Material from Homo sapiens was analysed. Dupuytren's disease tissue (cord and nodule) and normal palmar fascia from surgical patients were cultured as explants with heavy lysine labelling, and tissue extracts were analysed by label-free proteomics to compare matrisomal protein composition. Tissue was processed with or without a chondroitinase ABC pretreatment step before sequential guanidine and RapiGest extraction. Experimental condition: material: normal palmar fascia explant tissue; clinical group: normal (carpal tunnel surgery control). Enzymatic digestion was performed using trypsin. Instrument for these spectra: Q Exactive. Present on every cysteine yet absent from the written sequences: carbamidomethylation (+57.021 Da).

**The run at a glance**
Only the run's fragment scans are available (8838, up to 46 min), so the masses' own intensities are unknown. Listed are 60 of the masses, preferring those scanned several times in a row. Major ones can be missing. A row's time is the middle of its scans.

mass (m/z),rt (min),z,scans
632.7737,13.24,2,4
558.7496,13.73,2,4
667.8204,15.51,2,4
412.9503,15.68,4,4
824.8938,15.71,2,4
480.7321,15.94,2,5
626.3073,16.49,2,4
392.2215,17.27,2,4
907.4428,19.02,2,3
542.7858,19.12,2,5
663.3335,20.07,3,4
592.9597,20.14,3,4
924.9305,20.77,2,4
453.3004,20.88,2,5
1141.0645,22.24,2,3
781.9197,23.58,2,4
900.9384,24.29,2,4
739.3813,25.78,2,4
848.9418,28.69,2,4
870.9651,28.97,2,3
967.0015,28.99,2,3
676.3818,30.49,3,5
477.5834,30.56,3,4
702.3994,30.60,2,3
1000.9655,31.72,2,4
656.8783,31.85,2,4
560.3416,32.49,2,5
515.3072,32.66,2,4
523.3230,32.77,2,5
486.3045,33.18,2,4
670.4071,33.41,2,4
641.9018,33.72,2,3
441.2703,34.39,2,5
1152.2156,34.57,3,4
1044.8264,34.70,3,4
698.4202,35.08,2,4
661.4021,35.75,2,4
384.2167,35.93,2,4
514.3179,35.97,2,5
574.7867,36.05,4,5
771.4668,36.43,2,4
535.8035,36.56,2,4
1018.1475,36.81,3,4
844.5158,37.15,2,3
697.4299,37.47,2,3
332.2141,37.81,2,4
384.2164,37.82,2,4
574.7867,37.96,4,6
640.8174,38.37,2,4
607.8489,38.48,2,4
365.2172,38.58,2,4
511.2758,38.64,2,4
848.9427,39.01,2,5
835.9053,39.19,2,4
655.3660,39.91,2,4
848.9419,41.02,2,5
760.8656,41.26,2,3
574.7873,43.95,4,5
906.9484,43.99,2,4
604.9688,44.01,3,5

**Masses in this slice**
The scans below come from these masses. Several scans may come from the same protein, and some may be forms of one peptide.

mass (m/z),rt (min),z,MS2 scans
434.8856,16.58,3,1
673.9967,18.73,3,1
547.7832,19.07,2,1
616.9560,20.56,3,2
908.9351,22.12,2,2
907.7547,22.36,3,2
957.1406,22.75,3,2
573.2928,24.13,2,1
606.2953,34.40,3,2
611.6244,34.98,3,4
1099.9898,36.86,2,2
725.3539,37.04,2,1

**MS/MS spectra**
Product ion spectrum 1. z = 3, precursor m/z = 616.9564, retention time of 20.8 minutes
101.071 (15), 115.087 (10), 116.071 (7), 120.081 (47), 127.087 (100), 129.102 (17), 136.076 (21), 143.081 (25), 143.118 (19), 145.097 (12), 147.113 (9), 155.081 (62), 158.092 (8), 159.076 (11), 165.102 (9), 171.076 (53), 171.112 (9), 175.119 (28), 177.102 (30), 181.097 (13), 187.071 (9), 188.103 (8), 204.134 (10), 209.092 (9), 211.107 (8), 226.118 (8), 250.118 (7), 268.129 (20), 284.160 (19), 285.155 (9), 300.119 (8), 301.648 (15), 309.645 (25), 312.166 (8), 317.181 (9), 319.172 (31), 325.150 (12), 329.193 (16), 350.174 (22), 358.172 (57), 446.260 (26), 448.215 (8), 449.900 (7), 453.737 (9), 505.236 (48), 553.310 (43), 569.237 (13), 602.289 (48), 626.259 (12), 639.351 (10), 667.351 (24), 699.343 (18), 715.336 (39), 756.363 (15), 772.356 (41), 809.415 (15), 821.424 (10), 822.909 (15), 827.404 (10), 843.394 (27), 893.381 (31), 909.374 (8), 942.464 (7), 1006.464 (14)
Candidate sequences:
- GPP[Oxidation]GP[Oxidation]MGPP[Oxidation]GLAGP[Oxidation]PGESGR 25%
- GPP[Oxidation]GPM[Oxidation]GPP[Oxidation]GLAGP[Oxidation]PGESGR 25%
- GPP[Oxidation]GP[Oxidation]MGPP[Oxidation]GLAGPP[Oxidation]GESGR 5%
The site of the modification is ambiguous.
Source protein: Collagen alpha-1(I) chain (COL1A1, P02452), if the peptide is right
Marked peaks, taking the likeliest candidate: {"127.087": "a2+", "143.081": "internal-P[Oxidation]G-CO", "143.118": "internal-GL-CO", "155.081": "b2+", "158.092": "y1-NH3+", "159.076": "internal-GE-CO", "171.076": "internal-P[Oxidation]G", "171.112": "internal-GL", "175.119": "y1+", "187.071": "internal-GE", "211.107": "internal-PP[Oxidation]", "250.118": "b3-H2O+", "268.129": "b3+", "284.160": "internal-P[Oxidation]GL", "301.648": "y6++", "319.172": "y3+", "325.150": "b4+", "358.172": "y7++", "448.215": "y4+", "505.236": "y5+", "569.237": "b6+", "602.289": "y6+", "626.259": "b7+", "715.336": "y7+", "772.356": "y8+", "843.394": "y9+", "893.381": "b10+", "1006.464": "b11+"}

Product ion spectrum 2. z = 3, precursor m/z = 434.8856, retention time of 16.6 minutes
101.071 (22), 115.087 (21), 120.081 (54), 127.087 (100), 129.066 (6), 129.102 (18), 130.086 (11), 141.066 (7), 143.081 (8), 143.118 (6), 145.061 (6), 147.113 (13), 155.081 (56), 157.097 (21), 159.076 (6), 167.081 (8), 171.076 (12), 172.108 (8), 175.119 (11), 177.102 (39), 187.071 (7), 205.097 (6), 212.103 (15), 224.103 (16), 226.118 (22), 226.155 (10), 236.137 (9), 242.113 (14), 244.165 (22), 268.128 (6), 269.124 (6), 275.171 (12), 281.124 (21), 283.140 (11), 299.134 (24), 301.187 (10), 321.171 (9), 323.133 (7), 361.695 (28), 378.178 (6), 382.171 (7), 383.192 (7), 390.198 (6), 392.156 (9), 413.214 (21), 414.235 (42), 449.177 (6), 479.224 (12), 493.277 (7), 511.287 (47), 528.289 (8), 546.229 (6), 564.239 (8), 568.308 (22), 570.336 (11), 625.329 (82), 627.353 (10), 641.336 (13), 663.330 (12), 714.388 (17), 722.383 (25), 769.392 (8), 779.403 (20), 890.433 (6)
Candidate sequences:
- GPSGPQGPGGPP[Oxidation]GPK 90%
Source protein: Collagen alpha-1(I) chain (COL1A1, P02452)
Marked peaks: {"101.071": "immonium Q", "127.087": "a2+", "129.102": "y1-H2O+", "130.086": "y1-NH3+", "143.081": "internal-P[Oxidation]G-CO", "145.061": "internal-SG", "147.113": "y1+", "155.081": "b2+", "171.076": "internal-P[Oxidation]G", "212.103": "internal-GPG", "224.103": "b3-H2O+", "226.118": "internal-PQ", "226.155": "y2-H2O+", "242.113": "b3+", "244.165": "y2+", "268.128": "internal-GPP[Oxidation]", "269.124": "internal-GPGG", "281.124": "b4-H2O+", "283.140": "internal-GPQ", "299.134": "b4+", "301.187": "y3+", "361.695": "y8++", "378.178": "b5-H2O+", "414.235": "y4+", "479.224": "internal-PGGPP[Oxidation]G", "511.287": "y5+", "564.239": "b7-NH3+", "568.308": "y6+", "625.329": "y7+", "722.383": "y8+", "779.403": "y9+", "890.433": "y10-NH3+"}

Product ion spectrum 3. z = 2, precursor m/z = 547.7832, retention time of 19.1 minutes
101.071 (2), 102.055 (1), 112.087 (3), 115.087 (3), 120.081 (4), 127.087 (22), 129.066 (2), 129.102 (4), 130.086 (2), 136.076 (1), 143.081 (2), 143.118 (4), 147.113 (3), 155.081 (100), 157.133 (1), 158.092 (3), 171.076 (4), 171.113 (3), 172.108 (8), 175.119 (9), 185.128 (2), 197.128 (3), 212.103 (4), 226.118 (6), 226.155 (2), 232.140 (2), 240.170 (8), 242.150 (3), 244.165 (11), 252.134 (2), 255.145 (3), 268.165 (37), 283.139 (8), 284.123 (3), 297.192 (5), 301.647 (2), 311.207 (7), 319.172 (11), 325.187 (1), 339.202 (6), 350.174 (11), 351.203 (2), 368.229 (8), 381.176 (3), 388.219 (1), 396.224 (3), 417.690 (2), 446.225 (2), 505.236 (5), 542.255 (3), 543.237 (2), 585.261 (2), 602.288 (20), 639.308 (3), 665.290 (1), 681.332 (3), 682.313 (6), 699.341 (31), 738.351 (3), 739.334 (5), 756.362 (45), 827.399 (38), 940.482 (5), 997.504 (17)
Candidate sequences:
- PGLAGPPGESGR 99%
Source protein: Collagen alpha-1(I) chain (COL1A1, P02452)
Marked peaks: {"101.071": "internal-AG-CO", "102.055": "immonium E", "112.087": "immonium R-NH3", "127.087": "a2+", "129.066": "internal-AG", "143.118": "internal-GL-CO", "155.081": "b2+", "157.133": "internal-LA-CO", "158.092": "y1-NH3+", "171.113": "internal-GL", "175.119": "y1+", "185.128": "internal-LA", "226.118": "internal-AGP", "232.140": "y2+", "240.170": "a3+", "242.150": "internal-GLA", "252.134": "internal-GPP", "268.165": "b3+", "284.123": "internal-PGE", "301.647": "y6++", "311.207": "a4+", "319.172": "y3+", "339.202": "b4+", "350.174": "y7++", "368.229": "a5+", "381.176": "internal-PPGE", "396.224": "b5+", "505.236": "y5+", "585.261": "y6-NH3+", "602.288": "y6+", "681.332": "y7-H2O+", "682.313": "y7-NH3+", "699.341": "y7+", "738.351": "y8-H2O+", "739.334": "y8-NH3+", "756.362": "y8+", "827.399": "y9+", "940.482": "y10+", "997.504": "y11+"}

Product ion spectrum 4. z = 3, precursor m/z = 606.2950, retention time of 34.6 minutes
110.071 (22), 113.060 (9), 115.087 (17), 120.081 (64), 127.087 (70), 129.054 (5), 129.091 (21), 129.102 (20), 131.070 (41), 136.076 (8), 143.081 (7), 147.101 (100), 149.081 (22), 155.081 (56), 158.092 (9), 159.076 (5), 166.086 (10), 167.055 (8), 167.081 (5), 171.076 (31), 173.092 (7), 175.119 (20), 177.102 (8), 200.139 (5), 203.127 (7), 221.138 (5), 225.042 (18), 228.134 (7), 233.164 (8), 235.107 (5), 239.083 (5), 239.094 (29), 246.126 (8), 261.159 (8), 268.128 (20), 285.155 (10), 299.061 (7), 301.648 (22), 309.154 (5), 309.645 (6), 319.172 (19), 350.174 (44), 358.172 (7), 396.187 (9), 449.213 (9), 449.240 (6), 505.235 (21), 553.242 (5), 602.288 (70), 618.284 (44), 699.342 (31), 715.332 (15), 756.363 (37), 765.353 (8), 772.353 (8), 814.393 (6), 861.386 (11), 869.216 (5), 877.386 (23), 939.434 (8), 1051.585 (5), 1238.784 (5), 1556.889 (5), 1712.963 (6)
Candidate sequences:
- GPP[Oxidation]GPMGPP[Oxidation]GLAGPPGESGR 50%
- GPPGPM[Oxidation]GPP[Oxidation]GLAGPPGESGR 5%
- GPPGP[Oxidation]MGPP[Oxidation]GLAGPPGESGR 5%
- GP[Oxidation]PGPMGPP[Oxidation]GLAGPPGESGR 5%
The site of the modification is ambiguous.
Source protein: Collagen alpha-1(I) chain (COL1A1, P02452), if the peptide is right
Marked peaks, taking the likeliest candidate: {"127.087": "a2+", "155.081": "b2+", "158.092": "y1-NH3+", "175.119": "y1+", "268.128": "b3+", "301.648": "y6++", "309.154": "internal-GPPG", "319.172": "y3+", "350.174": "y7++", "505.235": "y5+", "553.242": "b6+", "602.288": "y6+", "699.342": "y7+", "756.363": "y8+", "877.386": "b10+"}

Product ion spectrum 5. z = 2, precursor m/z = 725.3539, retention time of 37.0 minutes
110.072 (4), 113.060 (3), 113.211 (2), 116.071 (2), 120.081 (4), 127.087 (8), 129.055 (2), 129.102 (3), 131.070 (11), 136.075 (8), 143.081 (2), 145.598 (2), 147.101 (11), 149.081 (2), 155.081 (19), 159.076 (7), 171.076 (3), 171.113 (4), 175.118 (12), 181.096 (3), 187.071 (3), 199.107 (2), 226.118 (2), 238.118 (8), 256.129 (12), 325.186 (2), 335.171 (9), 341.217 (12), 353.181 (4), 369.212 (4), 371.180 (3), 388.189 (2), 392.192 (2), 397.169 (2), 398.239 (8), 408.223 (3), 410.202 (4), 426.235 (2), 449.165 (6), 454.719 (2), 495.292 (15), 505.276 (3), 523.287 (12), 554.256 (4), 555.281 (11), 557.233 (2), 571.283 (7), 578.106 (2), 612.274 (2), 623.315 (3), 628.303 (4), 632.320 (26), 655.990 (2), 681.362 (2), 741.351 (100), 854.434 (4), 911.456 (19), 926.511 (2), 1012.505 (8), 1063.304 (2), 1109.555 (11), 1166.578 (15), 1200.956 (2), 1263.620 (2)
Candidate sequences:
- GEPGPTGLP[Oxidation]GPP[Oxidation]GER 70%
Source protein: Collagen alpha-1(I) chain (COL1A1, P02452), if the peptide is right
Marked peaks: {"127.087": "internal-PG-CO", "143.081": "internal-P[Oxidation]G-CO", "155.081": "internal-PG", "159.076": "a2+", "171.076": "internal-P[Oxidation]G", "171.113": "internal-GL", "175.118": "y1+", "181.096": "internal-PT-H2O", "187.071": "b2+", "199.107": "internal-PT", "256.129": "a3+", "353.181": "internal-PGPT", "369.212": "internal-PTGL", "371.180": "y7++", "397.169": "internal-PP[Oxidation]GE", "410.202": "internal-PGPTG", "523.287": "internal-PGPTGL", "554.256": "y5-NH3+", "555.281": "y11++", "571.283": "y5+", "623.315": "y13-H2O++", "628.303": "y6+", "632.320": "y13++", "741.351": "y7+", "854.434": "y8+", "911.456": "y9+", "1012.505": "y10+", "1109.555": "y11+", "1166.578": "y12+", "1263.620": "y13+"}

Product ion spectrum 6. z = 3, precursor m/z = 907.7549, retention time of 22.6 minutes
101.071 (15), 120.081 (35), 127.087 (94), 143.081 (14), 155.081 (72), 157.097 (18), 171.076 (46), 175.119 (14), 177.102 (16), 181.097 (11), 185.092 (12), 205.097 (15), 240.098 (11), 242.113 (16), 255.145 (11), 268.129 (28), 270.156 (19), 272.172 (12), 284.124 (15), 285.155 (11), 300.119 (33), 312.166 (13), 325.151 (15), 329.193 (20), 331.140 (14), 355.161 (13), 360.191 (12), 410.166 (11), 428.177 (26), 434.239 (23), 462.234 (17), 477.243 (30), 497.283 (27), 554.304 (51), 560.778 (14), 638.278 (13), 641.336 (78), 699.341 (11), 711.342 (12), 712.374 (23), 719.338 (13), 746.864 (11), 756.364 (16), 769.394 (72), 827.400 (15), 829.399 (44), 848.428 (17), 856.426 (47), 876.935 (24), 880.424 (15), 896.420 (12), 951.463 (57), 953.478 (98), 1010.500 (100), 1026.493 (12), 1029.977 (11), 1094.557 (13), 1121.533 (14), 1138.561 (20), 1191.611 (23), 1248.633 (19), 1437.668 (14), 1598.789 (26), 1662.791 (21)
Candidate sequences:
- GFSGLQGP[Oxidation]P[Oxidation]GPP[Oxidation]GSP[Oxidation]GEQGPSGASGPAGPR 35%
- GFSGLQGPP[Oxidation]GP[Oxidation]P[Oxidation]GSP[Oxidation]GEQGPSGASGPAGPR 30%
The site of the modification is ambiguous.
Source protein: Collagen alpha-1(I) chain (COL1A1, P02452), if the peptide is right
Marked peaks, taking the likeliest candidate: {"101.071": "immonium Q", "120.081": "immonium F", "127.087": "internal-GP-CO", "143.081": "internal-GP[Oxidation]-CO", "155.081": "internal-GP", "157.097": "internal-PS-CO", "171.076": "internal-GP[Oxidation]", "175.119": "y1+", "177.102": "a2+", "185.092": "internal-PS", "205.097": "b2+", "242.113": "internal-GPS", "255.145": "y2-NH3+", "268.129": "internal-P[Oxidation]GP", "272.172": "y2+", "284.124": "internal-GP[Oxidation]P[Oxidation]", "300.119": "internal-P[Oxidation]GE", "312.166": "y3-NH3+", "325.151": "internal-GPP[Oxidation]G", "329.193": "y3+", "331.140": "b4-H2O+", "355.161": "internal-PP[Oxidation]GS", "428.177": "internal-P[Oxidation]GEQ", "434.239": "a5+", "462.234": "b5+", "477.243": "y11++", "497.283": "y5+", "554.304": "y6+", "560.778": "y13-H2O++", "641.336": "y7+", "712.374": "y8+", "719.338": "y16++", "769.394": "y9+", "856.426": "y10+", "896.420": "y20++", "953.478": "y11+", "1010.500": "y12+", "1121.533": "y13-NH3+", "1138.561": "y13+", "1437.668": "y16+"}

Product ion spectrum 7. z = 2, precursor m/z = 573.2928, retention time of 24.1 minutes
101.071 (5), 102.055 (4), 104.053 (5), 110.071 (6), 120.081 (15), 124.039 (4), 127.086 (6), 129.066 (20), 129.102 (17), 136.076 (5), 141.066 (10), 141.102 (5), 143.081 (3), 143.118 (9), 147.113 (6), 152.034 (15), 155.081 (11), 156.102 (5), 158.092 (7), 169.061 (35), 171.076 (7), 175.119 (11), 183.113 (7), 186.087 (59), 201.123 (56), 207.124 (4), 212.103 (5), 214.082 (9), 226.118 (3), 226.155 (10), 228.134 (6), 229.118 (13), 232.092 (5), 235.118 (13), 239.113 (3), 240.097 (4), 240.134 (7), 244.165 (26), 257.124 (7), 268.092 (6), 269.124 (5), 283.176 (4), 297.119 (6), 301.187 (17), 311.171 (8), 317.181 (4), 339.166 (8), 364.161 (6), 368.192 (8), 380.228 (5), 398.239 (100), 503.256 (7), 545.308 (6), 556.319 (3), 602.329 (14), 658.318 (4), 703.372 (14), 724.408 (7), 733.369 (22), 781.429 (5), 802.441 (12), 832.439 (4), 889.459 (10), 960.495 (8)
Candidate sequences:
- GQAGVMGFPGPK 99%
Source protein: Collagen alpha-1(I) chain (COL1A1, P02452)
Marked peaks: {"101.071": "immonium Q", "104.053": "immonium M", "120.081": "immonium F", "127.086": "internal-PG-CO", "129.066": "internal-AG", "129.102": "y1-H2O+", "147.113": "y1+", "155.081": "internal-PG", "158.092": "a2+", "169.061": "b2-NH3+", "186.087": "b2+", "226.155": "y2-H2O+", "228.134": "internal-AGV", "239.113": "b3-H2O+", "240.097": "b3-NH3+", "244.165": "y2+", "257.124": "b3+", "283.176": "y3-H2O+", "297.119": "b4-NH3+", "301.187": "y3+", "380.228": "y4-H2O+", "398.239": "y4+", "545.308": "y5+", "602.329": "y6+", "733.369": "y7+", "832.439": "y8+", "889.459": "y9+", "960.495": "y10+"}

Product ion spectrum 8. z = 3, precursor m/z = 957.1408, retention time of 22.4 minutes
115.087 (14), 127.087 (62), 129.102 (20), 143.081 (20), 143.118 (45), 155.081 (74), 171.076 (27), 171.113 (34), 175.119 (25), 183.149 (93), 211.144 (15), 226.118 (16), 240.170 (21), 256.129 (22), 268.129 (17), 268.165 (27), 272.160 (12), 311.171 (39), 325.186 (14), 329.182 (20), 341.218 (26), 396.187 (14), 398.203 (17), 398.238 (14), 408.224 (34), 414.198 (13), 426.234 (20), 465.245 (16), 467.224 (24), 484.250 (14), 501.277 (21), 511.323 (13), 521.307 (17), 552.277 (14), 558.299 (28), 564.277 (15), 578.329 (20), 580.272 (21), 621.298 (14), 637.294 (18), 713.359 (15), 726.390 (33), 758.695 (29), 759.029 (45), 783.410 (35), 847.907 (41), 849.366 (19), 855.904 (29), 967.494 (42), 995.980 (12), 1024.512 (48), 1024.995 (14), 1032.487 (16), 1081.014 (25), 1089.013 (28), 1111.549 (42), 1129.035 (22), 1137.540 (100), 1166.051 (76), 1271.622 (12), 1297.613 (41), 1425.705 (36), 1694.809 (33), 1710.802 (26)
Candidate sequences:
- GLTGPIGPP[Oxidation]GPAGAP[Oxidation]GDKGESGPSGPAGPTGAR 45%
- GLTGPIGP[Oxidation]P[Oxidation]GPAGAPGDKGESGPSGPAGPTGAR 10%
- GLTGPIGPP[Oxidation]GP[Oxidation]AGAPGDKGESGPSGPAGPTGAR 10%
The site of the modification is ambiguous.
Source protein: Collagen alpha-1(I) chain (COL1A1, P02452), if the peptide is right
Marked peaks, taking the likeliest candidate: {"127.087": "internal-GP-CO", "143.081": "internal-P[Oxidation]G-CO", "143.118": "a2+", "155.081": "internal-GP", "171.076": "internal-P[Oxidation]G", "171.113": "b2+", "175.119": "y1+", "183.149": "internal-PI-CO", "211.144": "internal-PI", "226.118": "internal-GPA", "256.129": "internal-TGP", "268.129": "internal-GPP[Oxidation]", "268.165": "internal-GPI", "272.160": "b3+", "311.171": "b4-H2O+", "325.186": "internal-GPIG", "329.182": "b4+", "396.187": "internal-P[Oxidation]GPAG", "398.238": "a5+", "408.224": "b5-H2O+", "414.198": "internal-P[Oxidation]GDK", "426.234": "b5+", "467.224": "internal-P[Oxidation]GPAGA", "484.250": "y11++", "501.277": "y5+", "521.307": "b6-H2O+", "558.299": "y6+", "578.329": "b7-H2O+", "713.359": "y16++", "726.390": "y8+", "783.410": "y9+", "855.904": "y19++", "967.494": "y11+", "1024.512": "y12+", "1032.487": "y24++", "1089.013": "y25++", "1111.549": "y13+", "1129.035": "y26-NH3++", "1137.540": "y26++", "1166.051": "y27++", "1297.613": "y15+", "1425.705": "y16+", "1710.802": "y19+"}

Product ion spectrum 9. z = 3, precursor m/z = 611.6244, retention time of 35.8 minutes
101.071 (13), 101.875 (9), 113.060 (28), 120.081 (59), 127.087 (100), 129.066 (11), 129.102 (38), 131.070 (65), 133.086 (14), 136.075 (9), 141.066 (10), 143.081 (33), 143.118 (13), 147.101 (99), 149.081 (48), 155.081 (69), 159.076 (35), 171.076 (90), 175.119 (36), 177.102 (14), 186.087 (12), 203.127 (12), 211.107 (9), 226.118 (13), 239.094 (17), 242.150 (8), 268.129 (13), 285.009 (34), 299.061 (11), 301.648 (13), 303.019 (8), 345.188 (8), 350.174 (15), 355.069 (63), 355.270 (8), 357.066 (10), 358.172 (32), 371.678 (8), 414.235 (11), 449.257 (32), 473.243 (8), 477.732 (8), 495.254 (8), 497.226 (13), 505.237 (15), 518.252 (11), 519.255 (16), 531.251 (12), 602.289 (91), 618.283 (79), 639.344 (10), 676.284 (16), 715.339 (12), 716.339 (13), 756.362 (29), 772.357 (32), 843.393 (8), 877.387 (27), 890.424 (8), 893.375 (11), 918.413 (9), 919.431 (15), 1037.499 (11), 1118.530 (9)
Candidate sequences:
- GPP[Oxidation]GPMGPP[Oxidation]GLAGPP[Oxidation]GESGR 20%
- GPP[Oxidation]GPMGPP[Oxidation]GLAGP[Oxidation]PGESGR 5%
The site of the modification is ambiguous.
Source protein: Collagen alpha-1(I) chain (COL1A1, P02452), if the peptide is right
Marked peaks, taking the likeliest candidate: {"127.087": "a2+", "155.081": "b2+", "175.119": "y1+", "226.118": "internal-AGP", "242.150": "internal-GLA", "268.129": "b3+", "358.172": "y7++", "505.237": "y5+", "618.283": "y6+", "715.339": "y7+", "772.357": "y8+", "843.393": "y9+", "877.387": "b10+", "1118.530": "b13+"}

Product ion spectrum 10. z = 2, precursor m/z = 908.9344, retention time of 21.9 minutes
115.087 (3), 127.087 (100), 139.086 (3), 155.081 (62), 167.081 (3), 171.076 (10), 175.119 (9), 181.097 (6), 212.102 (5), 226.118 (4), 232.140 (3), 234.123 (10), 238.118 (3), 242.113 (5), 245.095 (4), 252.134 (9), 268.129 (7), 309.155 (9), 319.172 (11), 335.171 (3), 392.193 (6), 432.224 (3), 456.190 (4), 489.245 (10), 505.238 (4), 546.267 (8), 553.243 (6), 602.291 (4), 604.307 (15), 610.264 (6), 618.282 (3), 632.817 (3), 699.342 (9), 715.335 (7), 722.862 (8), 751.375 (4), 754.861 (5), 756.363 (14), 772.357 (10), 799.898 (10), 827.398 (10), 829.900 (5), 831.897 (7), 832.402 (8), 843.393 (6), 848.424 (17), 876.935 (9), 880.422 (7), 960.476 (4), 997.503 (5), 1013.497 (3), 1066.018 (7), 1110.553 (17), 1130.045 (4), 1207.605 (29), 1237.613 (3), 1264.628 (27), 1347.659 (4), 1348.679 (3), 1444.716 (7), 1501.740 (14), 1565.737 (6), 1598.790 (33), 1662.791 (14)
Candidate sequences:
- GPPGPM[Oxidation]GPP[Oxidation]GLAGPPGESGR 45%
- GPPGP[Oxidation]MGPP[Oxidation]GLAGPPGESGR 20%
The site of the modification is ambiguous.
Source protein: Collagen alpha-1(I) chain (COL1A1, P02452), if the peptide is right
Marked peaks, taking the likeliest candidate: {"127.087": "a2+", "155.081": "b2+", "171.076": "internal-P[Oxidation]G", "175.119": "y1+", "226.118": "internal-AGP", "232.140": "y2+", "234.123": "b3-H2O+", "245.095": "internal-PM[Oxidation]", "252.134": "b3+", "268.129": "internal-GPP[Oxidation]", "309.155": "b4+", "319.172": "y3+", "456.190": "internal-PGPM[Oxidation]G", "489.245": "b6-CH4SO+", "505.238": "y5+", "546.267": "b7-CH4SO+", "553.243": "b6+", "602.291": "y6+", "604.307": "y13++", "610.264": "b7+", "632.817": "y14++", "699.342": "y7+", "722.862": "y16-CH4SO++", "754.861": "y16++", "756.363": "y8+", "799.898": "y18-CH4SO++", "827.398": "y9+", "831.897": "y18++", "832.402": "y18++ iso1", "848.424": "y19-CH4SO++", "876.935": "precursor-CH4SO++", "880.422": "y19++", "997.503": "y11+", "1110.553": "y12+", "1207.605": "y13+", "1264.628": "y14+", "1347.659": "y15-CH4SO+", "1444.716": "y16-CH4SO+", "1501.740": "y17-CH4SO+", "1565.737": "y17+", "1598.790": "y18-CH4SO+", "1662.791": "y18+"}

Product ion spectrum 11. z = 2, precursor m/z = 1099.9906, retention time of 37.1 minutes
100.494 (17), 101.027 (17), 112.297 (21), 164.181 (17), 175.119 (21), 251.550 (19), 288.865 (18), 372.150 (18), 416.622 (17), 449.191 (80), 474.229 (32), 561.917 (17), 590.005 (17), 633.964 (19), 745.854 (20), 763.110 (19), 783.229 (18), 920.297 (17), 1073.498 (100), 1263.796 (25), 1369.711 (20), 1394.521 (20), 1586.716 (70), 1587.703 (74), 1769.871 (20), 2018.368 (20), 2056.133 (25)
Candidate sequences:
- GDAGAP[Oxidation]GAP[Oxidation]GSQGAP[Oxidation]GLQGMP[Oxidation]GER 35%
Source protein: Collagen alpha-1(I) chain (COL1A1, P02452), if the peptide is right
Marked peaks: {"175.119": "y1+", "372.150": "b5+", "474.229": "y4+", "1073.498": "y10+", "1586.716": "y16+"}

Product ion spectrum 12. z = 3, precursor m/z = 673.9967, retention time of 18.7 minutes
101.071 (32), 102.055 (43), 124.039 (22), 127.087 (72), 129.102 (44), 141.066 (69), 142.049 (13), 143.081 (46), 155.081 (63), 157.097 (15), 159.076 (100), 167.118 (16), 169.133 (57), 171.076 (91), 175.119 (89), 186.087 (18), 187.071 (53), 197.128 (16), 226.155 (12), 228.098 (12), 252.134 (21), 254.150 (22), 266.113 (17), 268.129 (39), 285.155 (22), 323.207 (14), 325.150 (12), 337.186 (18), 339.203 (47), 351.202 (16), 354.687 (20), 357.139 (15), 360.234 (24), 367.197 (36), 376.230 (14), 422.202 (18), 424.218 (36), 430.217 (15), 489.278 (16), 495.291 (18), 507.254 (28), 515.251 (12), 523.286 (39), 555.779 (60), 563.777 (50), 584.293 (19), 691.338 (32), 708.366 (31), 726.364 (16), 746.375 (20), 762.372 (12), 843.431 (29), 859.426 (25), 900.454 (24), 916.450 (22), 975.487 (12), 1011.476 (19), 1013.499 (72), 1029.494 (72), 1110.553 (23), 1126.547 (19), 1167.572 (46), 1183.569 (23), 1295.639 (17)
Candidate sequences:
- GEP[Oxidation]GP[Oxidation]VGVQGPP[Oxidation]GPAGEEGKR 40%
- GEP[Oxidation]GP[Oxidation]VGVQGPPGP[Oxidation]AGEEGKR 30%
The site of the modification is ambiguous.
Source protein: Collagen alpha-1(I) chain (COL1A1, P02452), if the peptide is right
Marked peaks, taking the likeliest candidate: {"101.071": "immonium Q", "102.055": "immonium E", "159.076": "a2+", "175.119": "y1+", "187.071": "b2+", "268.129": "internal-GPP[Oxidation]", "285.155": "internal-GVQ", "325.150": "internal-GPP[Oxidation]G", "357.139": "b4+", "360.234": "y3+", "489.278": "y4+", "507.254": "y10++", "555.779": "y11++", "584.293": "y12++", "726.364": "y15++", "746.375": "y7+", "843.431": "y8+", "900.454": "y9+", "1013.499": "y10+", "1110.553": "y11+", "1167.572": "y12+", "1295.639": "y13+"}

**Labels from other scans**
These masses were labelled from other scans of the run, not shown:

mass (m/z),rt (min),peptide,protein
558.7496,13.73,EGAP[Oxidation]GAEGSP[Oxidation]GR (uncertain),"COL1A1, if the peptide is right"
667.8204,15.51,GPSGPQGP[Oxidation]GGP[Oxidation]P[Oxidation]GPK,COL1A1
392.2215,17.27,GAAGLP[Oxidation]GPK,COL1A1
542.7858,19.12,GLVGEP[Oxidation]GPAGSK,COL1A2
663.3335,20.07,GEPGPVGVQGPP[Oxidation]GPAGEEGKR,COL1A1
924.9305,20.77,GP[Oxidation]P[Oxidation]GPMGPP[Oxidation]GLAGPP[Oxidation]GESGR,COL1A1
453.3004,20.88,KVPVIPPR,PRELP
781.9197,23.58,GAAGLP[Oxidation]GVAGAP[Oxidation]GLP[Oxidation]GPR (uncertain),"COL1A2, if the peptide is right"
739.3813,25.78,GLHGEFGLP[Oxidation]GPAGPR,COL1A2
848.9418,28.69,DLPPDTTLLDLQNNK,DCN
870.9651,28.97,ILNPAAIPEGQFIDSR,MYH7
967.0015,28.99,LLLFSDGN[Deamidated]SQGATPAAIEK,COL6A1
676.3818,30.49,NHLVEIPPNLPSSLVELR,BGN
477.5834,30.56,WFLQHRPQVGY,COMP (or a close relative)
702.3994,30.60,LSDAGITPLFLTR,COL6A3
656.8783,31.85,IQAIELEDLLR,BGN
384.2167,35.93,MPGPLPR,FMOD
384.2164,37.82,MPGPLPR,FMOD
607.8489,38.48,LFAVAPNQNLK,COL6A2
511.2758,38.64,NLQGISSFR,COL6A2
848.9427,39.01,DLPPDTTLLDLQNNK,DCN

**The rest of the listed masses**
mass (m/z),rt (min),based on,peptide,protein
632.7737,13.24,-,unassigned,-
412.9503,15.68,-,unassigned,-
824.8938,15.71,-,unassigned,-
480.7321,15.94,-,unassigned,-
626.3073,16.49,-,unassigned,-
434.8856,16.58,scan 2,GPSGPQGPGGPP[Oxidation]GPK,COL1A1
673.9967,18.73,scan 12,GEP[Oxidation]GP[Oxidation]VGVQGPP[Oxidation]GPAGEEGKR (only a guess),"COL1A1, if the peptide is right"
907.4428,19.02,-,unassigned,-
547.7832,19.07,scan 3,PGLAGPPGESGR,COL1A1
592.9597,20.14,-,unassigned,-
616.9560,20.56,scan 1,GPP[Oxidation]GP[Oxidation]MGPP[Oxidation]GLAGP[Oxidation]PGESGR (only a guess),"COL1A1, if the peptide is right"
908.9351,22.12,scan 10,GPPGPM[Oxidation]GPP[Oxidation]GLAGPPGESGR (only a guess),"COL1A1, if the peptide is right"
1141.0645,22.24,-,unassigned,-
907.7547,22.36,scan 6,GFSGLQGP[Oxidation]P[Oxidation]GPP[Oxidation]GSP[Oxidation]GEQGPSGASGPAGPR (only a guess),"COL1A1, if the peptide is right"
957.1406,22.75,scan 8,GLTGPIGPP[Oxidation]GPAGAP[Oxidation]GDKGESGPSGPAGPTGAR (only a guess),"COL1A1, if the peptide is right"
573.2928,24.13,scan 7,GQAGVMGFPGPK,COL1A1
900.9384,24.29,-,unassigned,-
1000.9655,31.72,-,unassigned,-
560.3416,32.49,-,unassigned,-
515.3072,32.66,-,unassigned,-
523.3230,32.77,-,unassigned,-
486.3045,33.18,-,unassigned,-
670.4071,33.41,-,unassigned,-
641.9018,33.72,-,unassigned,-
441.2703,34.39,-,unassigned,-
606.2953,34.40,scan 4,GPP[Oxidation]GPMGPP[Oxidation]GLAGPPGESGR (only a guess),"COL1A1, if the peptide is right"
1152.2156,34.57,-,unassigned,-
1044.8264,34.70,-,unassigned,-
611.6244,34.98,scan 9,GPP[Oxidation]GPMGPP[Oxidation]GLAGPP[Oxidation]GESGR (only a guess),"COL1A1, if the peptide is right"
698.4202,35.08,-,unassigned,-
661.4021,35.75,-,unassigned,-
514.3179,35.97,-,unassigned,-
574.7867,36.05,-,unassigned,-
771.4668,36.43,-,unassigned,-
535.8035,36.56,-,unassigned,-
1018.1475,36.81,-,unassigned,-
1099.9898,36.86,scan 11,GDAGAP[Oxidation]GAP[Oxidation]GSQGAP[Oxidation]GLQGMP[Oxidation]GER (only a guess),"COL1A1, if the peptide is right"
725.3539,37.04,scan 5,GEPGPTGLP[Oxidation]GPP[Oxidation]GER (uncertain),"COL1A1, if the peptide is right"
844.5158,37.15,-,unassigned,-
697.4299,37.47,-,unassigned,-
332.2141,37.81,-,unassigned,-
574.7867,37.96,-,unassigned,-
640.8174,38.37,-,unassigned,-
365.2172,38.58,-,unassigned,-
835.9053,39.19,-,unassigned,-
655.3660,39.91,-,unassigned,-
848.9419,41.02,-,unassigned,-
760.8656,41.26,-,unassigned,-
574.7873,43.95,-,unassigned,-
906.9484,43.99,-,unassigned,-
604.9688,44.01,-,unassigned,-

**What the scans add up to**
- Scans 2, 3 and 7: 3 peptides of Collagen alpha-1(I) chain (COL1A1, P02452). These scans cover residues 416-430, 575-586 and 1003-1014 of its 1464 residues. Scans 1, 4, 5, 6, 8, 9, 10, 11 and 12 may belong here too.